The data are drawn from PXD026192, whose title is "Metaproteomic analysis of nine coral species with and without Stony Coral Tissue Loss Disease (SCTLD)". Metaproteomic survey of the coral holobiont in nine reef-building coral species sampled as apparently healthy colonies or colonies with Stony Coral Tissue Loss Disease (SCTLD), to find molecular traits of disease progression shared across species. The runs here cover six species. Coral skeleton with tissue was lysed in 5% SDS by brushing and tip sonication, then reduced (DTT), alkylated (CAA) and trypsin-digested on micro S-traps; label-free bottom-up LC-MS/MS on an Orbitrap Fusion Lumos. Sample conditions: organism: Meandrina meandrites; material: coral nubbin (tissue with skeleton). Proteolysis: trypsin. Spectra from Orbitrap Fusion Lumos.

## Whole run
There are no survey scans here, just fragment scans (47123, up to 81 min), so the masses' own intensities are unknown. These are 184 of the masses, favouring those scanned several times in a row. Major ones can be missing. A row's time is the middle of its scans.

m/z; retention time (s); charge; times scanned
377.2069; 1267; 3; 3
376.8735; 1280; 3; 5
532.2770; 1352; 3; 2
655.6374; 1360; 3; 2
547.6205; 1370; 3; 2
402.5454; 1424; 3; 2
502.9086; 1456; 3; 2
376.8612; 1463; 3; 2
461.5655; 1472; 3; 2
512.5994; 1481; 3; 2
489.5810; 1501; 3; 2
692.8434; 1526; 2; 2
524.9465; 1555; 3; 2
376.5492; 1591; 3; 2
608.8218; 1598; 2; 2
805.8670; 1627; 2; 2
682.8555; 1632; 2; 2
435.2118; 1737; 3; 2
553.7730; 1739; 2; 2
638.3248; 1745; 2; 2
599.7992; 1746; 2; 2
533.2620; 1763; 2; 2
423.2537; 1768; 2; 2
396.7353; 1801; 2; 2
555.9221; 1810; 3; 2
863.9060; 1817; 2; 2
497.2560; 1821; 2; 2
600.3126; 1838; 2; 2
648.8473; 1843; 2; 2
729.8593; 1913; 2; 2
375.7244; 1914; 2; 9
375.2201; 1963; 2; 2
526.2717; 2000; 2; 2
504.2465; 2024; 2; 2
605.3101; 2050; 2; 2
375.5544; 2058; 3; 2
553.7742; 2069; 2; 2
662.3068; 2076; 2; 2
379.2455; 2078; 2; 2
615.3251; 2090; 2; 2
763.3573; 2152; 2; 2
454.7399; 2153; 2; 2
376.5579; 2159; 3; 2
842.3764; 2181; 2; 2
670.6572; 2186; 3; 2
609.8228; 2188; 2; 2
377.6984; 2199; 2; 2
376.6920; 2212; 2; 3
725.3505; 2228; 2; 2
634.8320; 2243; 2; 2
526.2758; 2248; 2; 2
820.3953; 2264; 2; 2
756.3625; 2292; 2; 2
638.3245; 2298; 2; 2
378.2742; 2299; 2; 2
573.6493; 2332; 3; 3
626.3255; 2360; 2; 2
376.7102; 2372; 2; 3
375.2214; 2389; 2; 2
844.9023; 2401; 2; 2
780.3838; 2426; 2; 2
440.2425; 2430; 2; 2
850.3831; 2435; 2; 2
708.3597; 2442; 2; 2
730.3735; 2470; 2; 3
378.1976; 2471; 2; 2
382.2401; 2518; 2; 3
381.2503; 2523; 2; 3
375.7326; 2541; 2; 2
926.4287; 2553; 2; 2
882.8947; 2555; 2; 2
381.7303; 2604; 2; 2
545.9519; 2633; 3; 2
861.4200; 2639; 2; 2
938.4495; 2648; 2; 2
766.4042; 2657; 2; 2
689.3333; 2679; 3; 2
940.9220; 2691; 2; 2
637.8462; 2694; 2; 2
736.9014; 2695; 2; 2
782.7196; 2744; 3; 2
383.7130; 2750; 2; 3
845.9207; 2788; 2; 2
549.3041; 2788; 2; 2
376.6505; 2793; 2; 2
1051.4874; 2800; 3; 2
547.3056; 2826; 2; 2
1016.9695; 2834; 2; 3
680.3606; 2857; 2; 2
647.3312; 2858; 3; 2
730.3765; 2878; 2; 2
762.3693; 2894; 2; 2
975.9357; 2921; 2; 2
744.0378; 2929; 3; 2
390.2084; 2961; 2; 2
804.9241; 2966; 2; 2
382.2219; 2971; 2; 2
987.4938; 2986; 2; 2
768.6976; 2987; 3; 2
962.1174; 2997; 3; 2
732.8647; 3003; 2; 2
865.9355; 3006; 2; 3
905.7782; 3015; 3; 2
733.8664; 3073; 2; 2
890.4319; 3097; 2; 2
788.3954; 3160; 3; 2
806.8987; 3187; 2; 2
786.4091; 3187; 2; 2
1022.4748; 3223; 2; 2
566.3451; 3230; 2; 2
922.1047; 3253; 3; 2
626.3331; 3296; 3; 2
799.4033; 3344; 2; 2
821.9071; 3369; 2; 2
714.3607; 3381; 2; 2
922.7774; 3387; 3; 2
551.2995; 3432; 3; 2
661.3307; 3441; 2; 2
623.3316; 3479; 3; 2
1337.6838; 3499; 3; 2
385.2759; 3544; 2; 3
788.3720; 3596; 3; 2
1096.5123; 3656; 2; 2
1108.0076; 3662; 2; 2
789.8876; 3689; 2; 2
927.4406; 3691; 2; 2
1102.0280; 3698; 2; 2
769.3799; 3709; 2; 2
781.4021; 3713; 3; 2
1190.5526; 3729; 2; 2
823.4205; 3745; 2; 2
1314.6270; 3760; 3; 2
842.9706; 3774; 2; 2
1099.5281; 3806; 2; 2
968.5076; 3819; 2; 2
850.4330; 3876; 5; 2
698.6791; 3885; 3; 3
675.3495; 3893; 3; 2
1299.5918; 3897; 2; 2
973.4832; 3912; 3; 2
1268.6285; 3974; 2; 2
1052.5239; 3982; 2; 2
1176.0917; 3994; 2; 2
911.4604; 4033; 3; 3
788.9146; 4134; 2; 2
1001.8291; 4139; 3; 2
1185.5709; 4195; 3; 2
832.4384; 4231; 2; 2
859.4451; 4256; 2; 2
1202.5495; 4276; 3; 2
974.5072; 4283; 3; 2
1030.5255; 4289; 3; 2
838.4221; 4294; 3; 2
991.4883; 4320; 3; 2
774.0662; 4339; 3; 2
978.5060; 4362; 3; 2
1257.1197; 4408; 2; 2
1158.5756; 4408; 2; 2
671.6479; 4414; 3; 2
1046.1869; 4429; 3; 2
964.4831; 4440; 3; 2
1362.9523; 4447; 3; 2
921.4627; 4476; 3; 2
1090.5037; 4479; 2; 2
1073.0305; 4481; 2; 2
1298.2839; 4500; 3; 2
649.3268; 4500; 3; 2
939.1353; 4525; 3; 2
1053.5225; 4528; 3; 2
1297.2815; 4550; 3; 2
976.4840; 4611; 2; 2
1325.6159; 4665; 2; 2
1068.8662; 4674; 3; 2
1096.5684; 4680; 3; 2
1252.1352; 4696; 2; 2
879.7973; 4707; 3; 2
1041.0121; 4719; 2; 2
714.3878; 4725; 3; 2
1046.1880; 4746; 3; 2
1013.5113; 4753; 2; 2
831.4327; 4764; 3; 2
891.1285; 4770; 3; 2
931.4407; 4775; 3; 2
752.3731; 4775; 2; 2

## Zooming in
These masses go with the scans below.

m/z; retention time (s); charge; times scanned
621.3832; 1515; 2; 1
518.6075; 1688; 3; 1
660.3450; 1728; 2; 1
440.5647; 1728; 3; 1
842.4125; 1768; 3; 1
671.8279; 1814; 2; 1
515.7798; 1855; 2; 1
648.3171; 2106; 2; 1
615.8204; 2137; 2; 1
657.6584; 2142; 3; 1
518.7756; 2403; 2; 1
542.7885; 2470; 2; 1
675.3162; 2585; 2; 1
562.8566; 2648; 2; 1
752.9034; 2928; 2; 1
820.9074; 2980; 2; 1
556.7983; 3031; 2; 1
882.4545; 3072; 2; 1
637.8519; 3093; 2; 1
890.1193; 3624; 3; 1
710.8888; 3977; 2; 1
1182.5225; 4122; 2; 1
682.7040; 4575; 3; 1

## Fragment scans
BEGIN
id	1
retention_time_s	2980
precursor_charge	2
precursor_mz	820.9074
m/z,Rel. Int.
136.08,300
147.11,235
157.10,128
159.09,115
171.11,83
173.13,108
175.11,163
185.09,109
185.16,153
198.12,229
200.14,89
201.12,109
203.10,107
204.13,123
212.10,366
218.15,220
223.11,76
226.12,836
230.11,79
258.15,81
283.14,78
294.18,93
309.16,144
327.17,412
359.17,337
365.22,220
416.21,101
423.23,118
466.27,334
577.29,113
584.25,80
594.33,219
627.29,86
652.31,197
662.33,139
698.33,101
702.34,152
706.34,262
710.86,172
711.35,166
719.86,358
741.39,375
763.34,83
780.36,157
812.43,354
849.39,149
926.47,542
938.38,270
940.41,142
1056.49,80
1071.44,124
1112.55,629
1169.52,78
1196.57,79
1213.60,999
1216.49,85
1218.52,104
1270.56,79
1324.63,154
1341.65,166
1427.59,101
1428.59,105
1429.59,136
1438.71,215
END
Proposed sequence: TTPQTWNAFQTFAK [firm]
Annotation:
y1+: 147.11
y2+: 218.15
y3+: 365.22
y4+: 466.27
y5+: 594.33
y6+: 741.39
y7+: 812.43
y8+: 926.47
y9+: 1112.55
y10+: 1213.60
y11+: 1341.65
y12+: 1438.71
y12++: 719.86
b2+: 203.10
y2-H2O+: 200.14
y2-NH3+: 201.12
y5-NH3+: 577.29
y10-NH3+: 1196.57
y11-NH3+: 1324.63
y11-H2O++: 662.33
y12-H2O++: 710.86
y12-NH3++: 711.35
b2-H2O+: 185.09
a2+: 175.11
internal-PQ-CO: 198.12
internal-QT-H2O: 212.10
internal-PQ: 226.12
internal-QT: 230.11
internal-TPQ-H2O: 309.16
internal-TPQ: 327.17
internal-PQTWN: 627.29
internal-PQTWNA: 698.33
immonium W: 159.09

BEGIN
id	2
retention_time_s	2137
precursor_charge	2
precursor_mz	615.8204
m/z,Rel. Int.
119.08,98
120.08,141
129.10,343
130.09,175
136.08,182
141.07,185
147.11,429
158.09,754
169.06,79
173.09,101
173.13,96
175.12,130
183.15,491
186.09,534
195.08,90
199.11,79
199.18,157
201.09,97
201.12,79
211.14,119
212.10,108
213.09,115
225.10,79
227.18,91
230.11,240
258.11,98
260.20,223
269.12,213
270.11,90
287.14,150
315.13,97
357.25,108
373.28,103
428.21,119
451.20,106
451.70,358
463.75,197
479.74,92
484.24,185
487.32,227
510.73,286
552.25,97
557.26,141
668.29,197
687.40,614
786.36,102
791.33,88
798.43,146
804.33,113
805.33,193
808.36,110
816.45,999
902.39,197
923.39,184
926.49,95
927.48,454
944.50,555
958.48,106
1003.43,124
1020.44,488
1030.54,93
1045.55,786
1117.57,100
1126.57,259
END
Proposed sequence: NATQEAENLIK [firm]
Annotation:
y1+: 147.11
y2+: 260.20
y3+: 373.28
y4+: 487.32
y6+: 687.40
y7+: 816.45
y8+: 944.50
y9+: 1045.55
b2+: 186.09
b3+: 287.14
y1-H2O+: 129.10
y1-NH3+: 130.09
y7-H2O+: 798.43
y8-H2O+: 926.49
y8-NH3+: 927.48
y8-H2O++: 463.75
b2-NH3+: 169.06
b3-H2O+: 269.12
b3-NH3+: 270.11
a2+: 158.09
internal-AT: 173.09
internal-LI-CO: 199.18
internal-EA: 201.09
internal-TQ-H2O: 212.10
internal-LI: 227.18
internal-TQ: 230.11
internal-QE: 258.11
internal-AEN: 315.13
internal-AENL: 428.21

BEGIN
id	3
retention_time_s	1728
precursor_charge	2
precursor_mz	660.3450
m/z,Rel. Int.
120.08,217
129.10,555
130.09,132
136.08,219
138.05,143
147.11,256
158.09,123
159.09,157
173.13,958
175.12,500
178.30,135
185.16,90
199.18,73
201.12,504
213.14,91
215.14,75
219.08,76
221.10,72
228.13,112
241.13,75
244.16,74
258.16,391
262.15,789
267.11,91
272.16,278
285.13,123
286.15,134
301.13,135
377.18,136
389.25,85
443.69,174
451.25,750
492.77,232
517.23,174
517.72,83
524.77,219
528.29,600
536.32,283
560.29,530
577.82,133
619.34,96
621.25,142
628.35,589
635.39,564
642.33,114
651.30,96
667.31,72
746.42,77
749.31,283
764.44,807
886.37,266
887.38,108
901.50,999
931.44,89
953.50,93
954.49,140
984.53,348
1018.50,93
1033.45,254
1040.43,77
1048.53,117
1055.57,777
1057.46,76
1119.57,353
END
Proposed sequence: TVAM(ox)HEVFLTR [firm]
Annotation:
y1+: 175.12
y3+: 389.25
y4+: 536.32
y5+: 635.39
y6+: 764.44
y7+: 901.50
y7++: 451.25
y8+: 1048.53
y8++: 524.77
y9+: 1119.57
y9++: 560.29
b2+: 201.12
b3+: 272.16
b8+: 931.44
y1-NH3+: 158.09
y2-H2O+: 258.16
y8-CH4SO+: 984.53
y8-CH4SO++: 492.77
y9-CH4SO+: 1055.57
y9-CH4SO++: 528.29
a2+: 173.13
a3+: 244.16
parent-CH4SO++: 628.35
internal-AM(ox): 219.08
internal-HE: 267.11
immonium F: 120.08

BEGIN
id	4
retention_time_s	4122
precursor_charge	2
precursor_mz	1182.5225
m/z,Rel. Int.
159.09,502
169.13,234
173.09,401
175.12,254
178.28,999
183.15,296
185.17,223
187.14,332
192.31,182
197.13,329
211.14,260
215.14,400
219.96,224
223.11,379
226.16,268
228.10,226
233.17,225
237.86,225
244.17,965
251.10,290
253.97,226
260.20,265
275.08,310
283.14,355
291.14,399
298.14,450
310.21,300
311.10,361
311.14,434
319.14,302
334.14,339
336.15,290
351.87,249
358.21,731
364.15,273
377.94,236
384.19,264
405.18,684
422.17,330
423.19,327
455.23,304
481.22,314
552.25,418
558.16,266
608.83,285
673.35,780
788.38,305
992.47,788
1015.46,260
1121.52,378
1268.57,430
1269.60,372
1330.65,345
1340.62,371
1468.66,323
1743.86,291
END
Proposed sequence: TAYSYFYEAFEGFDSIDNPK [firm]
Annotation:
y2+: 244.17
y3+: 358.21
y6+: 673.35
y7+: 788.38
y9+: 992.47
y10+: 1121.52
y11+: 1268.57
y13+: 1468.66
b2+: 173.09
b3+: 336.15
b4+: 423.19
y2-H2O+: 226.16
y4-H2O+: 455.23
b4-H2O+: 405.18
internal-FEG: 334.14
internal-YEA: 364.15

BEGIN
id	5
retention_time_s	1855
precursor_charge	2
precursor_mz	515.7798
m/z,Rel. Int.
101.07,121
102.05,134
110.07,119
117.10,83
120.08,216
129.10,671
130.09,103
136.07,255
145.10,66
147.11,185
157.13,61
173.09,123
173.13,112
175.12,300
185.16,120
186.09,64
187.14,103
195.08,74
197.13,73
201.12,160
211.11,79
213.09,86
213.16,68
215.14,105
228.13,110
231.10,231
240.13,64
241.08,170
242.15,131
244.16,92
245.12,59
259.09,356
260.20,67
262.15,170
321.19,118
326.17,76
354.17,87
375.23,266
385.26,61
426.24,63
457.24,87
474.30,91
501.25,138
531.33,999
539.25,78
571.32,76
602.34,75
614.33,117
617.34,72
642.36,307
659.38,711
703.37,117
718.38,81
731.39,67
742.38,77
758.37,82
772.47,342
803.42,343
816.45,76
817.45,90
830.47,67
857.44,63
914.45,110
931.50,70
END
Proposed sequence: EEIQGVISR [firm]
Annotation:
y1+: 175.12
y2+: 262.15
y3+: 375.23
y4+: 474.30
y5+: 531.33
y6+: 659.38
y7+: 772.47
b2+: 259.09
y2-NH3+: 245.12
y6-NH3+: 642.36
y6-H2O++: 321.19
b2-H2O+: 241.08
b3-H2O+: 354.17
b5-H2O+: 539.25
a1+: 102.05
a2+: 231.10
internal-IS-CO: 173.13
internal-VI-CO: 185.16
internal-QG: 186.09
internal-IS: 201.12
internal-VI: 213.16
internal-IQ: 242.15
immonium Q: 101.07

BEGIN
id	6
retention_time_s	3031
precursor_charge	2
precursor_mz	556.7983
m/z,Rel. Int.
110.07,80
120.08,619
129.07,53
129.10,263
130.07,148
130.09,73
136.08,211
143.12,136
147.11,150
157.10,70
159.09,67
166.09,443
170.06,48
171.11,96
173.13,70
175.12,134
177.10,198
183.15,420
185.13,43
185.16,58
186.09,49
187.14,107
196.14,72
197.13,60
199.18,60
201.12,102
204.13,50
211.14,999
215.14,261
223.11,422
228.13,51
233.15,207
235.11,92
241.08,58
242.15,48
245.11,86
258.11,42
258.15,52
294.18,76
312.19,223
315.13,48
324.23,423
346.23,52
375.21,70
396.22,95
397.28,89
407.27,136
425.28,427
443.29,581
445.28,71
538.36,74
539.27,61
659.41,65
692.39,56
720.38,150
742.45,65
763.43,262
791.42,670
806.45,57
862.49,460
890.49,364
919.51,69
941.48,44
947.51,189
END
Proposed sequence: FARPTFAVGF [firm]
Annotation:
y1+: 166.09
y2+: 223.11
b3+: 375.21
b6+: 720.38
b7+: 791.42
b7++: 396.22
b8+: 890.49
b9+: 947.51
a6+: 692.39
a7+: 763.43
a8+: 862.49
a9+: 919.51
internal-AVG: 228.13
immonium F: 120.08

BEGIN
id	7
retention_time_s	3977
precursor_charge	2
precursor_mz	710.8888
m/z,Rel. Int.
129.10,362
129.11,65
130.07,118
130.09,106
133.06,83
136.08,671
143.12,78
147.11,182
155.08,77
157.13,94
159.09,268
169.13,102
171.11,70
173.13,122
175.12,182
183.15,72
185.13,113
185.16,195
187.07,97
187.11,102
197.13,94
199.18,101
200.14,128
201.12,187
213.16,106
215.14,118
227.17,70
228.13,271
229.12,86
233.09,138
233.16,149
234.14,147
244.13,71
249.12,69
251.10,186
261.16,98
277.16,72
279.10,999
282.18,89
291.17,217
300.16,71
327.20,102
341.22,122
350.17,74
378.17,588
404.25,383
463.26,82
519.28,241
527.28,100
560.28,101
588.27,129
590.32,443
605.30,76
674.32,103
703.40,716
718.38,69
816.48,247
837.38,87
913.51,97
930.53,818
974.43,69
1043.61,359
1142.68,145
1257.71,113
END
Proposed sequence: YDVINIIADLGSK [firm]
Annotation:
y1+: 147.11
y2+: 234.14
y3+: 291.17
y4+: 404.25
y5+: 519.28
y6+: 590.32
y7+: 703.40
y8+: 816.48
y9+: 930.53
y10+: 1043.61
y11+: 1142.68
y12+: 1257.71
b2+: 279.10
b3+: 378.17
b6+: 718.38
y1-H2O+: 129.10
y1-NH3+: 130.09
y9-NH3+: 913.51
b5-NH3+: 588.27
a2+: 251.10
a3+: 350.17
internal-LG-CO: 143.12
internal-IA-CO: 157.13
internal-LG: 171.11
internal-IA: 185.13
internal-VI-CO: 185.16
internal-AD: 187.07
internal-II-CO: 199.18
internal-IN-CO: 200.14
internal-DL-CO: 201.12
internal-VI: 213.16
internal-II: 227.17
internal-IN: 228.13
internal-DL: 229.12
internal-VIN: 327.20
internal-INI: 341.22
immonium Y: 136.08

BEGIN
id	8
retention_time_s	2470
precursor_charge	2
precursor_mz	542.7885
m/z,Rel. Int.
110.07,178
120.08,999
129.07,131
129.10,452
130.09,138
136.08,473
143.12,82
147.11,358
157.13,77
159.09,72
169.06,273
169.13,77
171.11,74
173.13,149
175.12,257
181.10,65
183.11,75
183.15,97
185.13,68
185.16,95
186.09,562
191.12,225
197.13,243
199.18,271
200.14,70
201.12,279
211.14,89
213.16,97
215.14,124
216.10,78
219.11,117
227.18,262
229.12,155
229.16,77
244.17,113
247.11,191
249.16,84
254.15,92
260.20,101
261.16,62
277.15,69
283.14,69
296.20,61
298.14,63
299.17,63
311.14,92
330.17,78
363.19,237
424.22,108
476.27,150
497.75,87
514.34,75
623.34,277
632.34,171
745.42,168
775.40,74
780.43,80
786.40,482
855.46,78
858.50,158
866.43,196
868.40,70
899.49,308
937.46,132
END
Proposed sequence: GQIYFLSEK [firm]
Annotation:
y1+: 147.11
y3+: 363.19
y4+: 476.27
y5+: 623.34
y6+: 786.40
y7+: 899.49
b2+: 186.09
b3+: 299.17
y1-H2O+: 129.10
y1-NH3+: 130.09
b2-NH3+: 169.06
internal-LSE: 330.17
internal-IYF: 424.22
immonium F: 120.08
immonium Y: 136.08

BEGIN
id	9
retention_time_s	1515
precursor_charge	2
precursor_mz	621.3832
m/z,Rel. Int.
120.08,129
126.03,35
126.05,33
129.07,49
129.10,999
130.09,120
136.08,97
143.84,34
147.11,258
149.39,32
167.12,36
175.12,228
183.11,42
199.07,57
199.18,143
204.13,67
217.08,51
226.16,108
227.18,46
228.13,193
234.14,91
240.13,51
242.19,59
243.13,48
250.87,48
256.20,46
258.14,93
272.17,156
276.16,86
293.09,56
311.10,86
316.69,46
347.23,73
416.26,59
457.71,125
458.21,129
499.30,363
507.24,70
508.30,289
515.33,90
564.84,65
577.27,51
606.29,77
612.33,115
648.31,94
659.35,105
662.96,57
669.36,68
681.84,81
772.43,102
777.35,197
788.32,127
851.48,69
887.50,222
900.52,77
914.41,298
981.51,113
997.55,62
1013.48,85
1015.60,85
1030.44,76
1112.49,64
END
Proposed sequence: no peptide assigned

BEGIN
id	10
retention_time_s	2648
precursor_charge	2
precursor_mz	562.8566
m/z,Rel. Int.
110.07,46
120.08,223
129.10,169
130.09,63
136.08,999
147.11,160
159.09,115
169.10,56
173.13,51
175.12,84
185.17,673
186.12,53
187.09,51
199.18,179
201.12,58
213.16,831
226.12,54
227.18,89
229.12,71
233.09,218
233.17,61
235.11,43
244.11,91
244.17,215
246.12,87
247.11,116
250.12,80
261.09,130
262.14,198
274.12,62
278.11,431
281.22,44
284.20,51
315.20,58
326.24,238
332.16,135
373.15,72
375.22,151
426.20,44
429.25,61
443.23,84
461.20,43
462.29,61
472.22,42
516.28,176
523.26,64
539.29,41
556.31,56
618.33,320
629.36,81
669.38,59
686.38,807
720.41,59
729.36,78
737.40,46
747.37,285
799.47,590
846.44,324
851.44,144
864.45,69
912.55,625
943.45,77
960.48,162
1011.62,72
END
Proposed sequence: IVILGISNAPK [firm]
Annotation:
y1+: 147.11
y2+: 244.17
y3+: 315.20
y4+: 429.25
y5+: 516.28
y6+: 629.36
y7+: 686.38
y8+: 799.47
y9+: 912.55
y10+: 1011.62
b2+: 213.16
b3+: 326.24
y1-H2O+: 129.10
y1-NH3+: 130.09
a2+: 185.17
internal-AP: 169.10
internal-IS-CO: 173.13
internal-IL-CO: 199.18
internal-IS: 201.12
internal-IL: 227.18
internal-ILG: 284.20

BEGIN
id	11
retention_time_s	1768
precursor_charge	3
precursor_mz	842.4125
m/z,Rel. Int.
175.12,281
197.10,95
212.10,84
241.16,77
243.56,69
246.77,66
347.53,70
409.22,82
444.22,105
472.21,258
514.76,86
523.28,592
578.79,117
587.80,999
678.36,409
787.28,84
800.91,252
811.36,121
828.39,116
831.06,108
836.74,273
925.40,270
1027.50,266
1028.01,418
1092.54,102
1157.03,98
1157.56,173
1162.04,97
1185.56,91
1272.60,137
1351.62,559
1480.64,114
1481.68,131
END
Proposed sequence: GRD(me)EPNQNPTLDEPNRPATSFR [speculative] or GRDE(me)PNQNPTLDEPNRPATSFR [speculative]
Too few site-determining ions to place the modification firmly.
Annotation for the first candidate:
y1+: 175.12
y3+: 409.22
y6+: 678.36
y9++: 523.28
y10++: 587.80
y14++: 800.91
y18++: 1027.50
b4+: 472.21
b7+: 811.36
b8+: 925.40
b12+: 1351.62
y9-NH3++: 514.76
y10-NH3+: 1157.56
y10-H2O++: 578.79
y11-NH3+: 1272.60
b2-NH3+: 197.10
a4+: 444.22
parent-NH3+++: 836.74
internal-PN: 212.10
y18++ isotope: 1028.01

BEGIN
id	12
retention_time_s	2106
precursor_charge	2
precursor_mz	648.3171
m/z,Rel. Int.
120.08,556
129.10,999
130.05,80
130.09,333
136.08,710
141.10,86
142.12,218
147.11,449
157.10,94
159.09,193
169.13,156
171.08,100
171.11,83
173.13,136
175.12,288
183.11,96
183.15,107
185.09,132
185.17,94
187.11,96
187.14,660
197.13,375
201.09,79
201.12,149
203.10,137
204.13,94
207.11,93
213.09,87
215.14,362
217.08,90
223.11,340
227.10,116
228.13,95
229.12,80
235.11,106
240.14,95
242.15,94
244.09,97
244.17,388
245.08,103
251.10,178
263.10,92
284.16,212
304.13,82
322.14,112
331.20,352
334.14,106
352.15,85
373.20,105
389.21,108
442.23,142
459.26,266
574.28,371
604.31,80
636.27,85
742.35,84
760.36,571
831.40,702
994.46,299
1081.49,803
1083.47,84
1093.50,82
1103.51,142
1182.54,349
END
Proposed sequence: ITSYAWDQSPK [firm]
Annotation:
y1+: 147.11
y2+: 244.17
y3+: 331.20
y4+: 459.26
y5+: 574.28
y6+: 760.36
y7+: 831.40
y8+: 994.46
y9+: 1081.49
y10+: 1182.54
b2+: 215.14
y1-H2O+: 129.10
y1-NH3+: 130.09
y4-NH3+: 442.23
y6-H2O+: 742.35
b2-H2O+: 197.13
b3-H2O+: 284.16
a2+: 187.14
internal-SP-CO: 157.10
internal-SP: 185.09
internal-YA-CO: 207.11
internal-SY-CO: 223.11
internal-YA: 235.11
internal-DQ: 244.09
internal-SY: 251.10
internal-SYA-H2O: 304.13
internal-SYA: 322.14
internal-TSY-H2O: 334.14
internal-TSY: 352.15
immonium Y: 136.08
immonium W: 159.09

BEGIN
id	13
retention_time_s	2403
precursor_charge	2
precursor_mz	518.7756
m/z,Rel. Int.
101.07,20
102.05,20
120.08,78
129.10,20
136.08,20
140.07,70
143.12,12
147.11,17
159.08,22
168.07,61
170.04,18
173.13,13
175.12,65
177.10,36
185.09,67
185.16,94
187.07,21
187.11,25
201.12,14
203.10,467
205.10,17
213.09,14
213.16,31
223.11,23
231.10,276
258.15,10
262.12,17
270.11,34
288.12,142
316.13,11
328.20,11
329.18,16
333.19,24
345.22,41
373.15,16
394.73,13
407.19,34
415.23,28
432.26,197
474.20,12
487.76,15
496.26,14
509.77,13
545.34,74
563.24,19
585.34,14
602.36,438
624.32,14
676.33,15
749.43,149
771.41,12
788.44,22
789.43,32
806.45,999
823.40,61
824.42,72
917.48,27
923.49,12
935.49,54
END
Proposed sequence: TEGFGISGLR [firm]
Annotation:
y1+: 175.12
y3+: 345.22
y4+: 432.26
y5+: 545.34
y6+: 602.36
y7+: 749.43
y8+: 806.45
y9+: 935.49
b2+: 231.10
b3+: 288.12
y3-NH3+: 328.20
y4-NH3+: 415.23
y6-NH3+: 585.34
y8-H2O+: 788.44
y8-NH3+: 789.43
y8-H2O++: 394.73
y9-H2O+: 917.48
b2-H2O+: 213.09
b3-H2O+: 270.11
b5-H2O+: 474.20
a2+: 203.10
parent-H2O++: 509.77
internal-EG-CO: 159.08
internal-IS-CO: 173.13
internal-GF-CO: 177.10
internal-EG: 187.07
internal-IS: 201.12
internal-GF: 205.10
internal-GIS: 258.15
internal-GFG: 262.12
immonium E: 102.05
immonium F: 120.08

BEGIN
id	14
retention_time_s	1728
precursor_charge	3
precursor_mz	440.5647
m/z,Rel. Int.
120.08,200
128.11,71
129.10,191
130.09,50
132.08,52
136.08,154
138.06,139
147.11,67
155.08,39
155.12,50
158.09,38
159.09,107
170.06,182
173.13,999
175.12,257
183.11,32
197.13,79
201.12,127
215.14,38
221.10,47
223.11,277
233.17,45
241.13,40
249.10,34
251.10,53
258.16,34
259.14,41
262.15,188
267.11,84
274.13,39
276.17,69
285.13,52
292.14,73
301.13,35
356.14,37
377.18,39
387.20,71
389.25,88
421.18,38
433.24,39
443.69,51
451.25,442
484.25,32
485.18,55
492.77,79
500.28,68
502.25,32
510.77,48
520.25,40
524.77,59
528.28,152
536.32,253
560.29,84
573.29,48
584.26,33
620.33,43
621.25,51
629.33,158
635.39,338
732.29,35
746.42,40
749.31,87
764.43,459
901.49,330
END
The same neutral mass as scan 3, at another charge and at about the same time. Recurring here: that scan's y3+, y4+, y5+, y6+, y7+, y7++, y8++ and y9++.
Proposed sequence: TVAM(ox)HEVFLTR [firm]
Annotation:
y1+: 175.12
y2+: 276.17
y3+: 389.25
y4+: 536.32
y5+: 635.39
y6+: 764.43
y7+: 901.49
y7++: 451.25
y8++: 524.77
y9++: 560.29
b2+: 201.12
b10++: 573.29
y1-NH3+: 158.09
y2-NH3+: 259.14
y6-H2O+: 746.42
y8-CH4SO++: 492.77
y9-CH4SO++: 528.28
b2-H2O+: 183.11
a2+: 173.13
internal-LT-H2O: 197.13
internal-LT: 215.14
internal-HE-H2O: 249.10
internal-HE: 267.11
internal-AM(ox)H: 356.14
internal-AM(ox)HE: 485.18
immonium F: 120.08

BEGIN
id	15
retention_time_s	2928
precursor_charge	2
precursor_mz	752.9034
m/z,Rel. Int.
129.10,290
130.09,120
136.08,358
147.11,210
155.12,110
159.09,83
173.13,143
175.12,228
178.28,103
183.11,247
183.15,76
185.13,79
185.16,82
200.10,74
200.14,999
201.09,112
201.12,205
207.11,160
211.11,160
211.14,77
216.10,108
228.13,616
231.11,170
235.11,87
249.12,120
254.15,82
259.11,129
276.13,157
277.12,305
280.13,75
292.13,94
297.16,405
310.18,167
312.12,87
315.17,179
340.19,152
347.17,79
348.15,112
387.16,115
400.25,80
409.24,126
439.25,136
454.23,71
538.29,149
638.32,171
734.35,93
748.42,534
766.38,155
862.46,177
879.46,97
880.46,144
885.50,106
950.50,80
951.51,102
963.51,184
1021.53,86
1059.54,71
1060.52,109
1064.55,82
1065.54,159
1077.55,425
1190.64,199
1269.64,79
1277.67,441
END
Proposed sequence: NLSINTNPLEVYK [firm]
Annotation:
y1+: 147.11
y2+: 310.18
y3+: 409.24
y4+: 538.29
y6+: 748.42
y7+: 862.46
y8+: 963.51
y9+: 1077.55
y10+: 1190.64
y11+: 1277.67
b2+: 228.13
b3+: 315.17
y1-H2O+: 129.10
y1-NH3+: 130.09
y9-H2O+: 1059.54
b2-NH3+: 211.11
b3-H2O+: 297.16
a2+: 200.14
internal-LS-CO: 173.13
internal-LS-H2O: 183.11
internal-PL-CO: 183.15
internal-LS: 201.12
internal-PL: 211.14
internal-NT: 216.10
internal-PLE: 340.19
internal-PLEV: 439.25
internal-NPLE: 454.23
immonium Y: 136.08

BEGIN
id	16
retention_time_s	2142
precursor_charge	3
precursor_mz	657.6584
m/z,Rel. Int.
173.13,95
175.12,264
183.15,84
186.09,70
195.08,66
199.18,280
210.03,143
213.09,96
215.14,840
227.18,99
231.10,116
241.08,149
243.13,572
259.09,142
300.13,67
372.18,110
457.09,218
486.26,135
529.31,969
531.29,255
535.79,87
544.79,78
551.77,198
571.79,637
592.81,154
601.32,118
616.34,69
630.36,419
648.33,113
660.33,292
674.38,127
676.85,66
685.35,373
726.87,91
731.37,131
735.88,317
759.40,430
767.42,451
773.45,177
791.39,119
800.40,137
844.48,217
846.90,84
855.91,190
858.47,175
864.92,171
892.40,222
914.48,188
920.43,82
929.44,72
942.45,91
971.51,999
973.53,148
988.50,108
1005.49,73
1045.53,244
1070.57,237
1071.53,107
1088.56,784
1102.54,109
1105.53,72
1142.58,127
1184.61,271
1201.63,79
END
Proposed sequence: LEEETGQNVGFHTPGSLR [firm]
Annotation:
y1+: 175.12
y5+: 529.31
y6+: 630.36
y7+: 767.42
y8+: 914.48
y9+: 971.51
y9++: 486.26
y10+: 1070.57
y10++: 535.79
y11+: 1184.61
y11++: 592.81
y13++: 685.35
y14++: 735.88
y15++: 800.40
y16++: 864.92
y17++: 929.44
b2+: 243.13
b3+: 372.18
y12-NH3++: 648.33
y14-H2O++: 726.87
y15-H2O++: 791.39
y16-H2O++: 855.91
y17-H2O++: 920.43
a2+: 215.14
internal-GQ: 186.09
internal-ET-H2O: 213.09
internal-ET: 231.10
internal-EE-H2O: 241.08
internal-EE: 259.09
internal-GQN: 300.13

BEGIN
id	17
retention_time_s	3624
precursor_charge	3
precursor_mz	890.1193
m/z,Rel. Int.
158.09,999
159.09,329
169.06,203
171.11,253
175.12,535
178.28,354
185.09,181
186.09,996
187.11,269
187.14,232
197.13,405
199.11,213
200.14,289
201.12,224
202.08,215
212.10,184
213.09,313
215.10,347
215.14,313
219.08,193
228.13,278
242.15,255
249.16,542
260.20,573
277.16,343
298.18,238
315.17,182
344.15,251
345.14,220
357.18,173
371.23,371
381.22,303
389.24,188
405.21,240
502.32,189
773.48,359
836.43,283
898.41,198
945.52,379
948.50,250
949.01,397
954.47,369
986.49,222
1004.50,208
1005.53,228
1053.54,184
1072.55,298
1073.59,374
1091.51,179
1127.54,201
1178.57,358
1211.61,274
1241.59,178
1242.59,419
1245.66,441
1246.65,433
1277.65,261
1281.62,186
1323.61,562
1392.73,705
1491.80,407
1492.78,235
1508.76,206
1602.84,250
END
Proposed sequence: no reliable match

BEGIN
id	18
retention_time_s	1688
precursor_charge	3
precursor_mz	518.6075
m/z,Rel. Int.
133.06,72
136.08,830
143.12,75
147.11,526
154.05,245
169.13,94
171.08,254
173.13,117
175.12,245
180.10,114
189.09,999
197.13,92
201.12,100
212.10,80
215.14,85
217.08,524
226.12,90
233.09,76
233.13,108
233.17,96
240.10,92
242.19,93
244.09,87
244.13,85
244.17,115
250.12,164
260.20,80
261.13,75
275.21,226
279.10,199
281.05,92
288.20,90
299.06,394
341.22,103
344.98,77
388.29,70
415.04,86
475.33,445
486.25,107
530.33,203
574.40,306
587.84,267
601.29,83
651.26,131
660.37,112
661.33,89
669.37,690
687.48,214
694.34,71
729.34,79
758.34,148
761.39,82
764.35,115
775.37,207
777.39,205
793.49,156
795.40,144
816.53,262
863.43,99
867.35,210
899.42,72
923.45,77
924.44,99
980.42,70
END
Proposed sequence: SEYDDKEIVSLKK [firm]
Annotation:
y1+: 147.11
y2+: 275.21
y3+: 388.29
y4+: 475.33
y5+: 574.40
y6+: 687.48
y7+: 816.53
y9++: 530.33
y10++: 587.84
y11++: 669.37
b2+: 217.08
b7+: 867.35
b8+: 980.42
y11-H2O++: 660.37
a2+: 189.09
internal-SL-CO: 173.13
internal-SL: 201.12
internal-LK: 242.19
internal-DK: 244.13
internal-YD: 279.10
immonium Y: 136.08

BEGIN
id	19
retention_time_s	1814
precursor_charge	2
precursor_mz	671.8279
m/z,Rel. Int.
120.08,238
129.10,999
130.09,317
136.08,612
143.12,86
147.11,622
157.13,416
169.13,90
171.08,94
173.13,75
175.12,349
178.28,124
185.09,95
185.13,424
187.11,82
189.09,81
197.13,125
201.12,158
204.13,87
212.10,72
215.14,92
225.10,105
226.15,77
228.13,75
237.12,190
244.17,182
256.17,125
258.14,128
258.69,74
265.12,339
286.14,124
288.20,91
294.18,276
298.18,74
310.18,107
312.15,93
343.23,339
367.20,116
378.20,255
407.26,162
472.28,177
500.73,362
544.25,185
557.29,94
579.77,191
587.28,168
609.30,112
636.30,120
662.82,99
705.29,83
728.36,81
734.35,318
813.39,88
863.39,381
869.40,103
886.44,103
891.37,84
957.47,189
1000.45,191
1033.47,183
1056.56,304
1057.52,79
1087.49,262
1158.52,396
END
Proposed sequence: ALASHEFGYGYK [firm]
Annotation:
y1+: 147.11
y2+: 310.18
y3+: 367.20
y5+: 587.28
y6+: 734.35
y7+: 863.39
y8+: 1000.45
y8++: 500.73
y9+: 1087.49
y9++: 544.25
y10+: 1158.52
y10++: 579.77
y11++: 636.30
b2+: 185.13
b3+: 256.17
b6+: 609.30
b8+: 813.39
b10+: 1033.47
y1-H2O+: 129.10
y1-NH3+: 130.09
a2+: 157.13
parent-H2O++: 662.82
internal-SH: 225.10
immonium F: 120.08
immonium Y: 136.08

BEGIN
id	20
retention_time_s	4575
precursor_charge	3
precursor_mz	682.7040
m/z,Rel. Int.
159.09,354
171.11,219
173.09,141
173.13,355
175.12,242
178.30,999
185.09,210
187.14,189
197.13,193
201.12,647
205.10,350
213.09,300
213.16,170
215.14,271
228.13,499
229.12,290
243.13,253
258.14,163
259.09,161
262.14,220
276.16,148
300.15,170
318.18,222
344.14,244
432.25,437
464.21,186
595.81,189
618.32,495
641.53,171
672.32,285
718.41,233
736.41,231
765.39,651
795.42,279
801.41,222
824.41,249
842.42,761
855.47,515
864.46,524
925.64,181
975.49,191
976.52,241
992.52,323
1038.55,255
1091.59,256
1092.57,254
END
Proposed sequence: DPVTSATLGIVQVFWGLDK [firm]
Annotation:
y2+: 262.14
y4+: 432.25
y5+: 618.32
y6+: 765.39
y7+: 864.46
y8+: 992.52
y9+: 1091.59
b2+: 213.09
b7+: 672.32
b9+: 842.42
y8-NH3+: 975.49
b9-H2O+: 824.41
a2+: 185.09
immonium W: 159.09

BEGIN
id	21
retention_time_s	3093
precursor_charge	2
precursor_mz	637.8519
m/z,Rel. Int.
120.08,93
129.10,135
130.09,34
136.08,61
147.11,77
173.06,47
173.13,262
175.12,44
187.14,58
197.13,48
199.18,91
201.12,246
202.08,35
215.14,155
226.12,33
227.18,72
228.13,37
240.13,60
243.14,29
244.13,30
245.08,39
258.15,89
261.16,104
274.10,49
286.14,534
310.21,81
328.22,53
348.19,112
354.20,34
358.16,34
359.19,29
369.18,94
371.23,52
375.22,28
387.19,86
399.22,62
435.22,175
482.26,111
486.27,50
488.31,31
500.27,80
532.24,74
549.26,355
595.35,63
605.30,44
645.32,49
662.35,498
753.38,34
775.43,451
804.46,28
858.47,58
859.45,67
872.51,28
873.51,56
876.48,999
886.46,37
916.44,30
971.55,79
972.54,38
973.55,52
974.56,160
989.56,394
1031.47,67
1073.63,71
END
Proposed sequence: GDILTLLNSSNK [firm]
Annotation:
y1+: 147.11
y2+: 261.16
y3+: 348.19
y4+: 435.22
y5+: 549.26
y6+: 662.35
y7+: 775.43
y8+: 876.48
y9+: 989.56
b2+: 173.06
b3+: 286.14
b4+: 399.22
b5+: 500.27
y1-H2O+: 129.10
y1-NH3+: 130.09
y2-NH3+: 244.13
y5-NH3+: 532.24
y6-NH3+: 645.32
y8-H2O+: 858.47
y8-NH3+: 859.45
y9-H2O+: 971.55
y9-NH3+: 972.54
b5-H2O+: 482.26
b6-H2O+: 595.35
a3+: 258.15
a4+: 371.23
internal-LT-CO: 187.14
internal-LT-H2O: 197.13
internal-IL-CO: 199.18
internal-NS: 202.08
internal-LT: 215.14
internal-IL: 227.18
internal-LN: 228.13
internal-ILT-H2O: 310.21
internal-ILT: 328.22

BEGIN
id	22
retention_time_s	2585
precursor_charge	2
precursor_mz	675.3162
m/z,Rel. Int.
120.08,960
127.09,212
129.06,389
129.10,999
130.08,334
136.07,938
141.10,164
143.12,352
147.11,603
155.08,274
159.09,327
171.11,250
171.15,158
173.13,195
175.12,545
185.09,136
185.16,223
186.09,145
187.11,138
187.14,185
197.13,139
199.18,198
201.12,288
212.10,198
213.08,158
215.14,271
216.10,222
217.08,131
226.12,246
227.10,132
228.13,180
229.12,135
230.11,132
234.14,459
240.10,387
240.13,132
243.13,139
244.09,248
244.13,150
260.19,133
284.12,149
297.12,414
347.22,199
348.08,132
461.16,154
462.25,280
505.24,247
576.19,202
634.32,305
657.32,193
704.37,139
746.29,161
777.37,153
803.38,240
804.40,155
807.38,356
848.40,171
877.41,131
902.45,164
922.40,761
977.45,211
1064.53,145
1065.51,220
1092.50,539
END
Proposed sequence: EQGLDCEIDISK [firm]
Annotation:
y1+: 147.11
y2+: 234.14
y3+: 347.22
y4+: 462.25
y6+: 704.37
y7+: 807.38
y8+: 922.40
y10+: 1092.50
y1-H2O+: 129.10
y1-NH3+: 130.08
b2-H2O+: 240.10
b3-H2O+: 297.12
a2+: 230.11
internal-DCE: 348.08
internal-LDCE: 461.16

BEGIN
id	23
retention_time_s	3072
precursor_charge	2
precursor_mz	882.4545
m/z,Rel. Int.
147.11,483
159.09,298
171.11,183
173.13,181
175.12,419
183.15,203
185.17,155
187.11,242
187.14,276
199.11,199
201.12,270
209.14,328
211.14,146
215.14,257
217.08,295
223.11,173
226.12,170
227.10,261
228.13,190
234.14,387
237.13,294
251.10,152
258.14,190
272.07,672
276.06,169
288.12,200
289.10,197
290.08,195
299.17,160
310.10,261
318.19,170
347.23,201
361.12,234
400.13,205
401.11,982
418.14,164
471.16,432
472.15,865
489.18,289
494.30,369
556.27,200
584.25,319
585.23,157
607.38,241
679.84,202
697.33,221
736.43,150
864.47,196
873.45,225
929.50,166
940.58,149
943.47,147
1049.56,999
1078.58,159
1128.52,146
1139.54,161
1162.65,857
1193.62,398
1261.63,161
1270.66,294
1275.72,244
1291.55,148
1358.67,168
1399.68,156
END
Proposed sequence: QC(cam)EAILGQQELFLSK [firm]
Annotation:
y1+: 147.11
y2+: 234.14
y3+: 347.23
y4+: 494.30
y5+: 607.38
y6+: 736.43
y7+: 864.47
y9+: 1049.56
y10+: 1162.65
y11+: 1275.72
b2+: 289.10
b3+: 418.14
b4+: 489.18
b2-NH3+: 272.07
b3-H2O+: 400.13
b3-NH3+: 401.11
b4-H2O+: 471.16
b4-NH3+: 472.15
b5-H2O+: 584.25
b5-NH3+: 585.23
b6-H2O+: 697.33
b12-H2O+: 1399.68
parent-H2O++: 873.45
internal-LG: 171.11
internal-LS-CO: 173.13
internal-LS: 201.12
internal-C(cam)E: 290.08
internal-LGQ: 299.17
internal-C(cam)EA: 361.12

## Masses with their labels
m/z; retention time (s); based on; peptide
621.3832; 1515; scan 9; unknown
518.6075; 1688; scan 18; SEYDDKEIVSLKK
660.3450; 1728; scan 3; TVAM(ox)HEVFLTR
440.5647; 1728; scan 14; TVAM(ox)HEVFLTR
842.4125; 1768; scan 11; GRD(me)EPNQNPTLDEPNRPATSFR (only a guess)
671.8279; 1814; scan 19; ALASHEFGYGYK
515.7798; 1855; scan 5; EEIQGVISR
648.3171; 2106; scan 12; ITSYAWDQSPK
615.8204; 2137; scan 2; NATQEAENLIK
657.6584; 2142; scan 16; LEEETGQNVGFHTPGSLR
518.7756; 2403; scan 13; TEGFGISGLR
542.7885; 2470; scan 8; GQIYFLSEK
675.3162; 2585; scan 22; EQGLDCEIDISK
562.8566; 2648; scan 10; IVILGISNAPK
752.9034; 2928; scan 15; NLSINTNPLEVYK
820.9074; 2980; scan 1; TTPQTWNAFQTFAK
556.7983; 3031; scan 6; FARPTFAVGF
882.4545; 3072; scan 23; QC(cam)EAILGQQELFLSK
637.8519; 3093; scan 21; GDILTLLNSSNK
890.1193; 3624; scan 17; unknown
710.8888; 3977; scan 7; YDVINIIADLGSK
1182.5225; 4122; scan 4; TAYSYFYEAFEGFDSIDNPK
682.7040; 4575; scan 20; DPVTSATLGIVQVFWGLDK